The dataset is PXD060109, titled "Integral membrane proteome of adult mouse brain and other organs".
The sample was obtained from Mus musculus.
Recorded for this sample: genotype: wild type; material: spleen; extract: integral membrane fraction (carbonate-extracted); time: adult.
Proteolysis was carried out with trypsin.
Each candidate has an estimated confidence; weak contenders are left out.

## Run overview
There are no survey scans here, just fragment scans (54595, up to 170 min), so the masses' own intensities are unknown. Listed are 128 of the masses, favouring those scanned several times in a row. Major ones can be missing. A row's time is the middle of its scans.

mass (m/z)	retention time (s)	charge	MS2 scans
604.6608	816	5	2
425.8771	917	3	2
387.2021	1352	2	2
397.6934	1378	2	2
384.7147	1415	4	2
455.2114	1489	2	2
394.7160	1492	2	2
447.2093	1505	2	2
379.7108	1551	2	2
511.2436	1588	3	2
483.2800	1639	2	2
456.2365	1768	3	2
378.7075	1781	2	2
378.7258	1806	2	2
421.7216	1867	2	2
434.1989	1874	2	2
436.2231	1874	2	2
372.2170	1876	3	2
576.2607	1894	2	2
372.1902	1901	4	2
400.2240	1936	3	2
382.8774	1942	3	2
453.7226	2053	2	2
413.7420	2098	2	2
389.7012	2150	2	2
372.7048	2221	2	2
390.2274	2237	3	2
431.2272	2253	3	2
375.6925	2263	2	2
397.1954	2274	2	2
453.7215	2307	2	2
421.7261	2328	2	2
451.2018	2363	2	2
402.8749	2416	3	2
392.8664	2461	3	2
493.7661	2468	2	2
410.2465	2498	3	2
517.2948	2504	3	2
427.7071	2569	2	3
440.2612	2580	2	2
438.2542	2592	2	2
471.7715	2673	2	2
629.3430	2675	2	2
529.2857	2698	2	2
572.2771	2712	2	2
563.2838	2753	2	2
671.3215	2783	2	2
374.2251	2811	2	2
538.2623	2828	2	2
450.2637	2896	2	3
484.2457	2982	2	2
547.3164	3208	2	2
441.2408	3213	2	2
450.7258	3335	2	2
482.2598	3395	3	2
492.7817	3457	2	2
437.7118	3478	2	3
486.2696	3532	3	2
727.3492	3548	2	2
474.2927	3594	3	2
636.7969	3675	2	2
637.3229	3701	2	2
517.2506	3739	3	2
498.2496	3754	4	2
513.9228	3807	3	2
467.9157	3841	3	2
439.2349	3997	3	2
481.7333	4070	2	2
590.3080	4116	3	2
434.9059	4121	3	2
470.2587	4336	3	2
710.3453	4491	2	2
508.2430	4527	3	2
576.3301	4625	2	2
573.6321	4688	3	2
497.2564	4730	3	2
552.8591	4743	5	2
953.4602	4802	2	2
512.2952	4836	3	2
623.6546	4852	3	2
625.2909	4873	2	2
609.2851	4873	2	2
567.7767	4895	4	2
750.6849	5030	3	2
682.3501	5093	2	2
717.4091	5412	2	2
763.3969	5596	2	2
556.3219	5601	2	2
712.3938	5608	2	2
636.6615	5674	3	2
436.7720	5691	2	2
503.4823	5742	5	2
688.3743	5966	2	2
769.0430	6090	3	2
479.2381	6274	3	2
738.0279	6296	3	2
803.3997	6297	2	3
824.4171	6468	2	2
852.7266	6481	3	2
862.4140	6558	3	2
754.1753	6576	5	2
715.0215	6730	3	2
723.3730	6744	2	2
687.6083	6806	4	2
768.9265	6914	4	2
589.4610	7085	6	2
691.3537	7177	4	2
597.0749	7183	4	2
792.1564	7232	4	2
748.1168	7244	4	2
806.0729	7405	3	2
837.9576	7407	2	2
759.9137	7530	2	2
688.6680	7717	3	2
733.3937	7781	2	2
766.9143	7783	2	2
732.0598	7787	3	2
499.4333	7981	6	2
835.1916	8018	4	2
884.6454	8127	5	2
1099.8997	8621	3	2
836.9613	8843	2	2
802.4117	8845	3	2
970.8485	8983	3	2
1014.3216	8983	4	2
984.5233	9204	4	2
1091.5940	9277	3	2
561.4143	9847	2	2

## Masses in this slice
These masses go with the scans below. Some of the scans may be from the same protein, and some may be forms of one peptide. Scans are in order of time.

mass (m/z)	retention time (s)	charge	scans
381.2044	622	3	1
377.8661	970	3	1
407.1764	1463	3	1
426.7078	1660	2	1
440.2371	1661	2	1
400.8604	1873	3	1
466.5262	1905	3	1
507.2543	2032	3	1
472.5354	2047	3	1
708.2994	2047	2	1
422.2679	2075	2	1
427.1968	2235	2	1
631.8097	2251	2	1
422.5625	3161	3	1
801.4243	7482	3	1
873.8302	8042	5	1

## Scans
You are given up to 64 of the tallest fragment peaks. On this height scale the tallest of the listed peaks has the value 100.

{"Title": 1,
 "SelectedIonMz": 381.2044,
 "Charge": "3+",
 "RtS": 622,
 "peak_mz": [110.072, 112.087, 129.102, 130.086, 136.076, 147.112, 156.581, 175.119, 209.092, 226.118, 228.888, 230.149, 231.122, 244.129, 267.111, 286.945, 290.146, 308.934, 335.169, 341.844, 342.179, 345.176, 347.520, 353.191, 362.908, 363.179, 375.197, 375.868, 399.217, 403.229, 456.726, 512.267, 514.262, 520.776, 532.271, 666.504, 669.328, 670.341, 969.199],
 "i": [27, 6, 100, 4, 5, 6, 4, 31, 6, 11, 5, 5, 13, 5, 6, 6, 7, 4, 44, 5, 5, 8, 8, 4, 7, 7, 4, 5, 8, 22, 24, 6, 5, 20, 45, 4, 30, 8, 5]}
Peak assignments: y1 (175.12), y2 (290.15), y3 (403.23), y4 (532.27), y5 (669.33), y5++ (335.17), y6++ (399.22), y7++ (456.73), y8++ (520.78), y8+++ (347.52), b2 (230.15), b3 (345.18), y4-H2O (514.26), y8-NH3++ (512.27), parent-H2O+++ (375.20), int. KD (244.13), immonium H (110.07), immonium R-NH3 (112.09)
ID: TKDKHEIDR
Match confidence: very high

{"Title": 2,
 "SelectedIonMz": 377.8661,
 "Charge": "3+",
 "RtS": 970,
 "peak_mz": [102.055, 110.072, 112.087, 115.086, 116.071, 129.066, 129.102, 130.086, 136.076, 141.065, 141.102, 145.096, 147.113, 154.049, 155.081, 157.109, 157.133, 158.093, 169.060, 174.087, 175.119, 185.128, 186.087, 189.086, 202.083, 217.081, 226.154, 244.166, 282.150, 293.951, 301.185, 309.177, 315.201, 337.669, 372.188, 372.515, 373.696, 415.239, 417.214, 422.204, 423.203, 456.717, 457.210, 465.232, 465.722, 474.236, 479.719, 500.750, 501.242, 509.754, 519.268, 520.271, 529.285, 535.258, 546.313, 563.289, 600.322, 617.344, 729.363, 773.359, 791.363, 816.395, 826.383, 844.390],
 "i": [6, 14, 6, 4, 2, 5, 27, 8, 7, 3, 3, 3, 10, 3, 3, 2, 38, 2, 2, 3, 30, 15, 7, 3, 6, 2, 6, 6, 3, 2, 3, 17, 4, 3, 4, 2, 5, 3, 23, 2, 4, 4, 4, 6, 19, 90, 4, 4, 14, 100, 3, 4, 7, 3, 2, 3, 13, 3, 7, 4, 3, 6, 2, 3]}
Peak assignments: y1 (175.12), y4 (546.31), y5 (617.34), y5++ (309.18), y6++ (373.70), y7++ (417.21), y8++ (474.24), y9++ (509.75), b2 (185.13), y1-H2O (157.11), y1-NH3 (158.09), y3-NH3 (415.24), y4-NH3 (529.29), y5-NH3 (600.32), y6-NH3 (729.36), y7-NH3 (816.40), y8-H2O++ (465.23), y8-NH3++ (465.72), y9-H2O++ (500.75), y9-NH3++ (501.24), a2 (157.13), parent-NH3+++ (372.19), int. NS-CO (174.09), int. AN (186.09), int. SE-CO (189.09), int. NS (202.08), int. SE (217.08), immonium E (102.06), immonium R-NH3 (112.09)
ID: LANSEANTRR
Match confidence: very high

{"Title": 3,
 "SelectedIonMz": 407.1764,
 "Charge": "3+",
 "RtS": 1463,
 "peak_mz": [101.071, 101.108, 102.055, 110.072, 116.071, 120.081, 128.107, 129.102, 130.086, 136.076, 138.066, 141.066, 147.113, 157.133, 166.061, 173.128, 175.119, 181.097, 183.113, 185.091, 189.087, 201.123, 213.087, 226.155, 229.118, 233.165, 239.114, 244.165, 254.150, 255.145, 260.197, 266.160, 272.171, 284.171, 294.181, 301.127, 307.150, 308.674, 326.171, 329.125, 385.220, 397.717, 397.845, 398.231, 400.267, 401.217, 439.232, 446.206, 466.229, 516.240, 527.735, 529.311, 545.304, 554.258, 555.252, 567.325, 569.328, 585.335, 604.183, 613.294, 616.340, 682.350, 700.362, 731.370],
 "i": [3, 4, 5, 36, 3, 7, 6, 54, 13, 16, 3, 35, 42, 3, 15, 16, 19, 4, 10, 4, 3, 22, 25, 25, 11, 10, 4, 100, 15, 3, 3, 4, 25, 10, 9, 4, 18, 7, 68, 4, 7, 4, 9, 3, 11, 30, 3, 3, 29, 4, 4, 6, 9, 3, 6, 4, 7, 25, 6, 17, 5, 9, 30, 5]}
Peak assignments: y1 (175.12), y2 (272.17), y3 (400.27), y4 (529.31), y5 (616.34), y5++ (308.67), y6 (731.37), y7++ (446.21), y8++ (527.74), b1 (166.06), b2 (329.13), b4 (604.18), y2-NH3 (255.15), a1 (138.07), a2 (301.13), immonium K (101.11), immonium E (102.06), immonium H (110.07), immonium Y (136.08)
ID: [Formyl]-HYC[Carbamidomethyl]DSEKPR
Match confidence: high

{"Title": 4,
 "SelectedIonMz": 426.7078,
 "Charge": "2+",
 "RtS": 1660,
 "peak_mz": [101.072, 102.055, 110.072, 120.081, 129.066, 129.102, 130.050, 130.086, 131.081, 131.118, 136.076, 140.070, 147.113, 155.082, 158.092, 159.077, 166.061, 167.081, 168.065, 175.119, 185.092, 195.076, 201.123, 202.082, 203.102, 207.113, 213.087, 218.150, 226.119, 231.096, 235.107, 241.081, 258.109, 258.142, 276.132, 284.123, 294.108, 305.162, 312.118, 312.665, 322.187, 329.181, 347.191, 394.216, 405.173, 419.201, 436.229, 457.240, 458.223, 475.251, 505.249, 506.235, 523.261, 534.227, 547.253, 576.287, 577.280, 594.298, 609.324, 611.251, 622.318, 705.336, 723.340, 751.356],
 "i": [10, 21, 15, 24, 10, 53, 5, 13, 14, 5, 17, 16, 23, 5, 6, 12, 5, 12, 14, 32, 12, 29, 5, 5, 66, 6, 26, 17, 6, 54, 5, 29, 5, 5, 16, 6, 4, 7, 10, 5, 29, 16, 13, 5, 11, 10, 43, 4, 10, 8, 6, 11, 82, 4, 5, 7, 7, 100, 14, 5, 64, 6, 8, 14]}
Peak assignments: y1 (147.11), y2 (218.15), y3 (347.19), y4 (475.25), y5 (622.32), y6 (751.36), b2 (231.10), y1-H2O (129.10), y1-NH3 (130.09), y2-NH3 (201.12), y3-H2O (329.18), y4-H2O (457.24), y4-NH3 (458.22), b2-H2O (213.09), a2 (203.10), int. EFQ (405.17), immonium Q (101.07), immonium E (102.06), immonium F (120.08)
ID: TEFQEAK
Match confidence: very high
Likely interfering peptide: EEASNFR [z=2] - y1 (175.12), y2 (322.19), y3 (436.23), y4 (523.26), y5 (594.30), y6 (723.34)

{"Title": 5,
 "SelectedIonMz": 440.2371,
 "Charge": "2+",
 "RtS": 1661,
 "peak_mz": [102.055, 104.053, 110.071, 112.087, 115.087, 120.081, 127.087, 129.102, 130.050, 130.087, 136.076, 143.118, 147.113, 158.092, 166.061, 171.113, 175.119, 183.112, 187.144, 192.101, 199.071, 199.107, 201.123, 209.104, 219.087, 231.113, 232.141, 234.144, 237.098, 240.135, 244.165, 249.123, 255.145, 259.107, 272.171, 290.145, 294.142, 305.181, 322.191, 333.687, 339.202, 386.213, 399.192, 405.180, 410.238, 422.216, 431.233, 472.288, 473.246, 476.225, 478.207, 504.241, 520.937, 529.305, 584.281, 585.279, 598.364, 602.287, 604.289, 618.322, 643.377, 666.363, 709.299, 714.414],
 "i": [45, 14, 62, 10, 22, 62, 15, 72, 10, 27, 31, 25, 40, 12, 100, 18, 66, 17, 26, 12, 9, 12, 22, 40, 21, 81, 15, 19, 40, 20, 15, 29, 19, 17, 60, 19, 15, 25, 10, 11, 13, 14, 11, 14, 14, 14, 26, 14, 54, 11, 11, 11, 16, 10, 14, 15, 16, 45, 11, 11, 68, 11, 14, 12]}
Peak assignments: y1 (147.11), y2 (234.14), y3 (305.18), y7 (643.38), y7++ (322.19), y8 (714.41), b1 (166.06), b2 (237.10), b5 (476.23), y1-H2O (129.10), y1-NH3 (130.09), b2-H2O (219.09), a2 (209.10), parent-H2O++ (431.23), int. APA (240.14), int. PAAV (339.20), int. PAAVA (410.24), immonium H (110.07)
ID: [Formyl]-HAPAAVASK
Match confidence: high

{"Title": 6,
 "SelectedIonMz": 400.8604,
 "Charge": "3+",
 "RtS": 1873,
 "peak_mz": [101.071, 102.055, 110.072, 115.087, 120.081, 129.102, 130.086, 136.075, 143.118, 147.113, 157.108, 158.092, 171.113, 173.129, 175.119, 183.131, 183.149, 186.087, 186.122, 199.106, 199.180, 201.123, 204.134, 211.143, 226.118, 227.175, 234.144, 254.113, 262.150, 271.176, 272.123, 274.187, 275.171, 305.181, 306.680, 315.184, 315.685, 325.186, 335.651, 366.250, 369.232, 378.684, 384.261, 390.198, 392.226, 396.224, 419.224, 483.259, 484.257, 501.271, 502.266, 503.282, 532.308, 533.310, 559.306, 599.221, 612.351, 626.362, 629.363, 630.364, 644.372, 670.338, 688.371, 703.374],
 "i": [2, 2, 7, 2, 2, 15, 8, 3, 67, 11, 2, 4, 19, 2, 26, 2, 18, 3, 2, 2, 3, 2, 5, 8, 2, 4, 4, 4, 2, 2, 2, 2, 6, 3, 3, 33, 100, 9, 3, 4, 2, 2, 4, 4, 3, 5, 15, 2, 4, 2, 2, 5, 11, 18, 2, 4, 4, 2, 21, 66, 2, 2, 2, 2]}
Peak assignments: y1 (147.11), y2 (204.13), y3 (275.17), y4 (390.20), y5 (503.28), b2 (186.09), b5 (599.22), y1-H2O (129.10), y1-NH3 (130.09), y2-H2O (186.12), a2 (158.09), immonium E (102.06), immonium H (110.07)
ID: ANHM[Oxidation]EVLDAGK
Match confidence: high
Likely interfering peptide: AVPLNASK [z=2] - b2 (171.11), y2 (234.14), y3 (305.18), y4 (419.22), y5 (532.31), y6 (629.36)

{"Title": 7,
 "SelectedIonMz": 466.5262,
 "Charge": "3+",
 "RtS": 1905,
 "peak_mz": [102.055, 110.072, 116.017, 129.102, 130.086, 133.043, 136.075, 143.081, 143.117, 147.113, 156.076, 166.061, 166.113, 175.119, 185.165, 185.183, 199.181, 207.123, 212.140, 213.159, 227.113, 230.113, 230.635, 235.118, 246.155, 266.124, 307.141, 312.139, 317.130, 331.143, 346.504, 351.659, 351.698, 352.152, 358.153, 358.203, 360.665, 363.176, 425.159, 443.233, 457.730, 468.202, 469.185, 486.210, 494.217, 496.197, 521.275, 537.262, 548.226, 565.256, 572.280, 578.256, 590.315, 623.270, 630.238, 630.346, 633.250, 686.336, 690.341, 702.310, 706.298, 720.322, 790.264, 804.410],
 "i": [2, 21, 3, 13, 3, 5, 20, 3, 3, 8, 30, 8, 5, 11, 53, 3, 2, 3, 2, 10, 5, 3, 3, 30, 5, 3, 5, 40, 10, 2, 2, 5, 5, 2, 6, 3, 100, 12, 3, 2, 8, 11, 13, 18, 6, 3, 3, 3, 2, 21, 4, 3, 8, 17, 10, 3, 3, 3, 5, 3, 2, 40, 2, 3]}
Peak assignments: y1 (147.11), y2 (307.14), y4 (630.24), y5 (790.26), b3 (358.20), b4 (521.28), y1-H2O (129.10), y1-NH3 (130.09), b2-H2O (212.14), immonium C(cam) (133.04), immonium Y (136.08)
ID: KTQYSC[Carbamidomethyl]YC[Carbamidomethyl]C[Carbamidomethyl]K
Match confidence: high

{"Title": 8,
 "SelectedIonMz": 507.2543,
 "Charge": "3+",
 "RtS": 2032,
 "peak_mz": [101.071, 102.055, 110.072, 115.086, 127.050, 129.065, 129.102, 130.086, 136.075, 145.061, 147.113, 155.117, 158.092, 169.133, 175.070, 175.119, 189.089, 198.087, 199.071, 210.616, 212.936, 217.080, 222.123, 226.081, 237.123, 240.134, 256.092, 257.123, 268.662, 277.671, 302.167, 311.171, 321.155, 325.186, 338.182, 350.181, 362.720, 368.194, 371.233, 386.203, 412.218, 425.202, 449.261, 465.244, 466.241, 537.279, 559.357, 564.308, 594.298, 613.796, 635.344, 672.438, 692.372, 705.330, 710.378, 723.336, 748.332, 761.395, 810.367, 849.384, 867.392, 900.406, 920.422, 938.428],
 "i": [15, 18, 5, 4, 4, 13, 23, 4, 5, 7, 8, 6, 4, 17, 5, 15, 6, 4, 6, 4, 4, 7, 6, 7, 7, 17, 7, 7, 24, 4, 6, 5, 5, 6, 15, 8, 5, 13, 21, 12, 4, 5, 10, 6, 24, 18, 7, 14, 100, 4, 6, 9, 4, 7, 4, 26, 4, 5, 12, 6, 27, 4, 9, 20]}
Peak assignments: y1 (175.12), y2 (338.18), y3 (466.24), y4 (537.28), y5 (594.30), y6 (723.34), y7 (810.37), y8 (867.39), y9 (938.43), b3 (386.20), b7 (710.38), y1-NH3 (158.09), y2-NH3 (321.16), y6-H2O (705.33), y8-H2O (849.38), y8-H2O++ (425.20), y9-H2O (920.42), b2-H2O (240.13), b3-H2O (368.19), b4-H2O (465.24), b5-H2O (564.31), b6-H2O (635.34), b7-H2O (692.37), a1 (102.06), int. GS-H2O (127.05), int. AG (129.07), int. GS (145.06), int. SE-CO (189.09), int. SE-H2O (199.07), int. SE (217.08), int. GAQ (257.12), int. QPV (325.19), int. PVAGS (412.22), immonium Q (101.07), immonium Y (136.08)
ID: EKQPVAGSEGAQYR
Match confidence: very high

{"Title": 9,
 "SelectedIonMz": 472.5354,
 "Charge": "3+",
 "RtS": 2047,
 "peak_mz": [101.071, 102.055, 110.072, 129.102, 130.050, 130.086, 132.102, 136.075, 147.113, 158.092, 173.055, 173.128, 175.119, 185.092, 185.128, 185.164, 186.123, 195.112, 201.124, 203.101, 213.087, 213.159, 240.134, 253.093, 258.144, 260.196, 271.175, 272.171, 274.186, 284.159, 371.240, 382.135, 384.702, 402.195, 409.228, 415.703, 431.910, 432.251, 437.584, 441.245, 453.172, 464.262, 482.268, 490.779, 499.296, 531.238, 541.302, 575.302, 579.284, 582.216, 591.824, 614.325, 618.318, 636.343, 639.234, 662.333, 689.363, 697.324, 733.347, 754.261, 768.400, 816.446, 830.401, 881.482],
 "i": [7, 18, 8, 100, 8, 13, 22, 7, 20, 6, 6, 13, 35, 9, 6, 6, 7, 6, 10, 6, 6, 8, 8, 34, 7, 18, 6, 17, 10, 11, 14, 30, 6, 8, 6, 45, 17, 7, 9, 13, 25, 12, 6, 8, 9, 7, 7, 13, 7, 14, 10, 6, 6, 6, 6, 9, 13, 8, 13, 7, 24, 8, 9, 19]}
Peak assignments: y1 (132.10), y5 (575.30), y6 (662.33), b2 (253.09), b3 (382.14), b4 (453.17), b5 (582.22), b6 (639.23), b7 (754.26), immonium E (102.06), immonium H (110.07)
ID: DHEAEGDSGKEEL
Match confidence: very high

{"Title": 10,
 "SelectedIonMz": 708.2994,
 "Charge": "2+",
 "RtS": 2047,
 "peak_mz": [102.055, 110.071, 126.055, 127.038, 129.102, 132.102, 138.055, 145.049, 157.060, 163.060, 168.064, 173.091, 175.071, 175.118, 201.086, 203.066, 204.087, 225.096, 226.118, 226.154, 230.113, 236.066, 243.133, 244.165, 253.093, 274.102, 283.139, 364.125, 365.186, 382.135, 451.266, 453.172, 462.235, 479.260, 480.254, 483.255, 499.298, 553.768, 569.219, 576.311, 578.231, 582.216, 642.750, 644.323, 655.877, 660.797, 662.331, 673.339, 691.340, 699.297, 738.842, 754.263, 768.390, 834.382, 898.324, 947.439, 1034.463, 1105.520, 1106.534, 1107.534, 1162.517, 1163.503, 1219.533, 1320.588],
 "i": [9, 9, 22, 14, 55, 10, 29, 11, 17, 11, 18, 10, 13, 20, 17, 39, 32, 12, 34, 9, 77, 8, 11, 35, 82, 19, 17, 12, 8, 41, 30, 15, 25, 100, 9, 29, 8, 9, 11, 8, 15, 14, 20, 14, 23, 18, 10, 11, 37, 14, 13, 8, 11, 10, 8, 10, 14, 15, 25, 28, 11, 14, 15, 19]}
Same neutral mass as scan 9, at another charge and at about the same time. The peaks in common include that scan's b2, b3, b4, b5, b7, y1 and y6.
Peak assignments: y1 (132.10), y6 (662.33), y8 (834.38), y10 (1034.46), y11 (1163.50), b2 (253.09), b3 (382.14), b4 (453.17), b5 (582.22), b7 (754.26), b9 (898.32), b11++ (578.23), b12++ (642.75), y2-H2O (243.13), y6-H2O (644.32), b3-H2O (364.13), a2 (225.10), parent-H2O++ (699.30), immonium E (102.06), immonium H (110.07)
ID: DHEAEGDSGKEEL
Match confidence: very high

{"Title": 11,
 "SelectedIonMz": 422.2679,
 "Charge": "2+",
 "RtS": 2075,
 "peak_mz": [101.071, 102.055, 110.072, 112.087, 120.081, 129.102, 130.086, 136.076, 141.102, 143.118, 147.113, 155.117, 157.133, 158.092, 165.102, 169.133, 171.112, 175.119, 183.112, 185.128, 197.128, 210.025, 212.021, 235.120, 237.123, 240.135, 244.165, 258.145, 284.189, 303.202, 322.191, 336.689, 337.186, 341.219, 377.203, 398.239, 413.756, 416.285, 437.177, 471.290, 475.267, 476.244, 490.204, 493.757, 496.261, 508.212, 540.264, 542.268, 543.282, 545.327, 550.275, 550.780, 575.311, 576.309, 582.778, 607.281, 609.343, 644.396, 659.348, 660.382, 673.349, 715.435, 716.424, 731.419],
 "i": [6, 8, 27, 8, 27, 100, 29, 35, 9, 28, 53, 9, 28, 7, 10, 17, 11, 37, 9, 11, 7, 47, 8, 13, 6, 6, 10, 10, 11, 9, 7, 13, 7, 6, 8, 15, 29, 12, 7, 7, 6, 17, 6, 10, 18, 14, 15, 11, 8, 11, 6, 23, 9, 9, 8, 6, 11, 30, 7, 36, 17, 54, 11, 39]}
Peak assignments: y1 (147.11), y3 (303.20), y4 (416.29), y5 (545.33), y6 (644.40), y7 (715.44), y1-H2O (129.10), y1-NH3 (130.09), b2-NH3 (183.11), parent-NH3++ (413.76), immonium E (102.06)
ID: KAVELGVK
Match confidence: very high

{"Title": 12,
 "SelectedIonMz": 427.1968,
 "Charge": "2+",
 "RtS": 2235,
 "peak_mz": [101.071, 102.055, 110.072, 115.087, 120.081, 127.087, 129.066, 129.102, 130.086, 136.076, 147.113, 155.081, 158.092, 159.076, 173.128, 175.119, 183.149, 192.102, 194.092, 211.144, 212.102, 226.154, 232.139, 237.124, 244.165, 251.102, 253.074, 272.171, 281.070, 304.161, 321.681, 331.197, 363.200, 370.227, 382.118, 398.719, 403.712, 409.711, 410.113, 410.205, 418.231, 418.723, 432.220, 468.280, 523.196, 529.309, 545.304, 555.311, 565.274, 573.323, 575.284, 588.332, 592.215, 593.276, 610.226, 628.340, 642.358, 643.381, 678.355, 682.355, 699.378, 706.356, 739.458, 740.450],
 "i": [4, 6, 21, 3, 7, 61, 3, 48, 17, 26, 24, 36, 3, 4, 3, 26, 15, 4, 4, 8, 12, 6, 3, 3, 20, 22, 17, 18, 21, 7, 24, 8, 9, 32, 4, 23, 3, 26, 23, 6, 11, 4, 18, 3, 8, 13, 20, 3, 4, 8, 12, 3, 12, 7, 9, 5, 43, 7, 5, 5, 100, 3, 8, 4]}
Peak assignments: y1 (147.11), y2 (244.17), y3 (331.20), y5 (573.32), b2 (281.07), b3 (410.11), b4 (523.20), b5 (610.23), y1-H2O (129.10), y1-NH3 (130.09), y2-H2O (226.15), y5-H2O (555.31), b5-H2O (592.22), a2 (253.07), a3 (382.12), immonium E (102.06), immonium H (110.07)
ID: C[Pyro-carbamidomethyl]HELSPK
Match confidence: moderate

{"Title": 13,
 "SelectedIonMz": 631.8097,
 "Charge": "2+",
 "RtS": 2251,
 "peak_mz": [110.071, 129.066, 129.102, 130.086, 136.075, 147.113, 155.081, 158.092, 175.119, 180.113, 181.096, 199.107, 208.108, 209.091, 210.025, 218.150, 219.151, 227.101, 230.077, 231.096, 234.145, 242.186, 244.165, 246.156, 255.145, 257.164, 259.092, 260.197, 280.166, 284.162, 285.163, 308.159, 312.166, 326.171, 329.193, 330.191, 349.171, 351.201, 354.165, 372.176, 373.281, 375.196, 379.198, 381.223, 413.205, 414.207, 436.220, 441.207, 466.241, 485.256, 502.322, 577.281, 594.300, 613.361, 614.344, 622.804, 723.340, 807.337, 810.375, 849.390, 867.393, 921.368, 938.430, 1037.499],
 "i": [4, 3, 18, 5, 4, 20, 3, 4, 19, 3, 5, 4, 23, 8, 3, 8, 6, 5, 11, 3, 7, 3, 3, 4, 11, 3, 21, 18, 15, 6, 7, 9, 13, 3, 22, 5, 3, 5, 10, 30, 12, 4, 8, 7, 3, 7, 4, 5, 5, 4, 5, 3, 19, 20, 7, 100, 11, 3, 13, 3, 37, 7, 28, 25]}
Against scan 8, this peptide measures about 257.14 Da lighter. Shared peaks include scan 8's y1, y3, y5, y6, y7, y8 and y9.
Peak assignments: y1 (175.12), y3 (466.24), y5 (594.30), y6 (723.34), y7 (810.38), y8 (867.39), y9 (938.43), y10 (1037.50), y1-NH3 (158.09), y8-H2O (849.39), b2-H2O (208.11), b2-NH3 (209.09), b3-NH3 (308.16), b4-NH3 (379.20), b5-NH3 (436.22), parent-H2O++ (622.80), int. AG (129.07), immonium Y (136.08)
ID: QPVAGSEGAQYR
Match confidence: very high

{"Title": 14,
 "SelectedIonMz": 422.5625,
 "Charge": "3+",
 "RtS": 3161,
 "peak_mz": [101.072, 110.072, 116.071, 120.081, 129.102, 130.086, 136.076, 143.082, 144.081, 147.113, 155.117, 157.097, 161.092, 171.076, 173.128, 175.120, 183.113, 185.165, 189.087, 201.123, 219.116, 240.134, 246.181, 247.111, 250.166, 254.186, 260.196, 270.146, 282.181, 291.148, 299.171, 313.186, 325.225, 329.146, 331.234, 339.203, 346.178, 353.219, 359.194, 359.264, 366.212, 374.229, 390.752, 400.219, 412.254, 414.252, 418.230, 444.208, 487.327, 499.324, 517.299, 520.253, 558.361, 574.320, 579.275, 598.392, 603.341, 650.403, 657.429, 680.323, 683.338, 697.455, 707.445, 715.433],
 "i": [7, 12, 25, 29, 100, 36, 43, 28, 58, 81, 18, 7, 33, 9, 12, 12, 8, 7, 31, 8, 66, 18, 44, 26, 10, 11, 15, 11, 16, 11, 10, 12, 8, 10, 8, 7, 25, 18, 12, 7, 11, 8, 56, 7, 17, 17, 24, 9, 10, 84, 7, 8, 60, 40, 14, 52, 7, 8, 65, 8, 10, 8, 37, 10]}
Peak assignments: y1 (147.11), y2 (246.18), y4 (418.23), y5 (517.30), y6 (574.32), b5 (579.28), y1-H2O (129.10), y1-NH3 (130.09), y4-H2O (400.22), immonium Y (136.08)
ID: YKSEALGVGDVK
Match confidence: very high
Likely interfering peptide: M[Oxidation]VVPAALK [z=2] - b2 (247.11), y2 (260.20), y3 (331.23), b3 (346.18), y5 (499.32), y6 (598.39)

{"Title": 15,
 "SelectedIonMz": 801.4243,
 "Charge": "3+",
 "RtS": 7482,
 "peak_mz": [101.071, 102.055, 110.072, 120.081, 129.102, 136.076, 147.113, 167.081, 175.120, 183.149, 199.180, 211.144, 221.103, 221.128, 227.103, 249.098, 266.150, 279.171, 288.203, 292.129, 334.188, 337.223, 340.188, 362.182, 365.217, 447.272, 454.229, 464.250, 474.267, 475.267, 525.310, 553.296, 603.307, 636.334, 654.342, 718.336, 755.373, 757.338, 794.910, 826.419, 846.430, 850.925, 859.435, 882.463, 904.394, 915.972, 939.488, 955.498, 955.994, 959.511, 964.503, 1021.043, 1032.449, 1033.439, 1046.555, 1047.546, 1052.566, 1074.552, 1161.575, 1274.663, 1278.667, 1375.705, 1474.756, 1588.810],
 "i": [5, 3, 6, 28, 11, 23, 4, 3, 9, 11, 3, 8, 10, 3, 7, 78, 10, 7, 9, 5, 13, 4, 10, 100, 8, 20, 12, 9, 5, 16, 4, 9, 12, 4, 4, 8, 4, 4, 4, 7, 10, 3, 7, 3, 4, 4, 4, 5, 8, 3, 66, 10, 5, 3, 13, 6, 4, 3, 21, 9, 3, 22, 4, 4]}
Peak assignments: y1 (175.12), y2 (288.20), y4 (474.27), y5 (603.31), y6 (718.34), y7 (846.43), y8 (959.51), y9 (1046.56), y10 (1161.58), y11 (1274.66), y12 (1375.71), y13 (1474.76), y14 (1588.81), y14++ (794.91), y15++ (859.44), y16++ (915.97), y17++ (964.50), y18++ (1021.04), b2 (249.10), b3 (362.18), b4 (475.27), y15-NH3++ (850.93), y17-H2O++ (955.50), b17-H2O++ (955.99), a2 (221.10), a3 (334.19), a4 (447.27), int. IP-CO (183.15), int. IP (211.14), int. PLE (340.19), int. PLEN (454.23), int. PLENV (553.30), int. PLENVT (654.34), immonium Q (101.07), immonium E (102.06), immonium H (110.07)
ID: [Gln->pyro-Glu]-QHIIPLENVTIDSIKDEGELR
Match confidence: very high
Likely interfering peptide: TFC[Carbamidomethyl]GTPDYIAPEIIAYQPYGK [z=3] - y1 (147.11), y4 (464.25), y6 (755.37), y8 (939.49), y11 (1278.67)

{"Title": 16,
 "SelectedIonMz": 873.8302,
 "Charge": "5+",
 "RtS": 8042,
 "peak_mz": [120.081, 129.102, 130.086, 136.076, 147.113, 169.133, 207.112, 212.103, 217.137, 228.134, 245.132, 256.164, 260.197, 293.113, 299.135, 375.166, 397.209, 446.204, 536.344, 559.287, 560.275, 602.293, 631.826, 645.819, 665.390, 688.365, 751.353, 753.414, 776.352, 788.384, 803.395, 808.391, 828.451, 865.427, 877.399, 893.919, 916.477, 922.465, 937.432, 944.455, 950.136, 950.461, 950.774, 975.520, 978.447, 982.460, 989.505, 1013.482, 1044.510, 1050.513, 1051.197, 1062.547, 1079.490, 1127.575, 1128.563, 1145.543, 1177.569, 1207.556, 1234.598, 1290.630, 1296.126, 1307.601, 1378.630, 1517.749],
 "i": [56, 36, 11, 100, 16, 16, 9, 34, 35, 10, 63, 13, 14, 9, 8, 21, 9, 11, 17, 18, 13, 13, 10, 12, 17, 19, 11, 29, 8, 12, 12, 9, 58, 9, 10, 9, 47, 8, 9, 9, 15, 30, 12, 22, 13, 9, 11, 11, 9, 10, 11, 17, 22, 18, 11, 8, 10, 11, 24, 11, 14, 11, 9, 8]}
Peak assignments: y1 (147.11), y2 (260.20), y4 (536.34), y5 (665.39), y6 (828.45), y7 (975.52), y8 (1062.55), y9 (1177.57), y10 (1234.60), y26+++ (950.14), b7 (753.41), b8 (916.48), b10 (1127.58), b11 (1290.63), b11++ (645.82), b13 (1517.75), b29+++ (1044.51), y1-H2O (129.10), y1-NH3 (130.09), y16-NH3++ (865.43), int. PN (212.10), int. LN (228.13), int. YE (293.11), int. NPS (299.14), int. YPN (375.17), int. PEGL (397.21), int. PEGLY (560.28), int. PNYLN (602.29), immonium F (120.08), immonium Y (136.08)
ID: LDKPEGLYPNYLNPSSGQWGQHHVSVGGLGDSFYEYLLK
Match confidence: high

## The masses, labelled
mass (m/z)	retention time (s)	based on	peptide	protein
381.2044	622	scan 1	TKDKHEIDR	Grk2 (or a close relative)
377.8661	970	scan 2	LANSEANTRR	Plekhf2
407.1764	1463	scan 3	[Formyl]-HYC[Carbamidomethyl]DSEKPR	Tes
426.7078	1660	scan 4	TEFQEAK	Man1a1
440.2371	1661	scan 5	[Formyl]-HAPAAVASK	Tes
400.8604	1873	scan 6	ANHM[Oxidation]EVLDAGK	Pnp
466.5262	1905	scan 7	KTQYSC[Carbamidomethyl]YC[Carbamidomethyl]C[Carbamidomethyl]K	Tes
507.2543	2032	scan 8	EKQPVAGSEGAQYR	Tes
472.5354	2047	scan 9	DHEAEGDSGKEEL	Erp27
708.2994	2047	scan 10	DHEAEGDSGKEEL	Erp27
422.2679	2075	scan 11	KAVELGVK	Man1a1
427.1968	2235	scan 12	C[Pyro-carbamidomethyl]HELSPK (uncertain)	Tes, if the peptide is right
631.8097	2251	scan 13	QPVAGSEGAQYR	Tes
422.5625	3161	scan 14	YKSEALGVGDVK	Tes
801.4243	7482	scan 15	[Gln->pyro-Glu]-QHIIPLENVTIDSIKDEGELR	Plekhf2
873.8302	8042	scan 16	LDKPEGLYPNYLNPSSGQWGQHHVSVGGLGDSFYEYLLK	Man1a1

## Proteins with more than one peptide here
- Scans 2 and 15: 2 peptides of Pleckstrin homology domain-containing family F member 2 (Plekhf2, Q91WB4). These scans cover residues 5-14 and 77-97 of its 249 residues.
- Scans 3, 5, 7, 8, 13 and 14: 6 peptides of Testin (Tes, P47226). These scans cover residues 138-151, 187-198, 217-225, 233-242 and 294-302 of its 423 residues. Scan 12 may belong here too.
- Scans 4, 11 and 16: 3 peptides of Mannosyl-oligosaccharide 1,2-alpha-mannosidase IA (Man1a1, P45700). These scans cover residues 257-263, 306-313 and 385-423 of its 655 residues.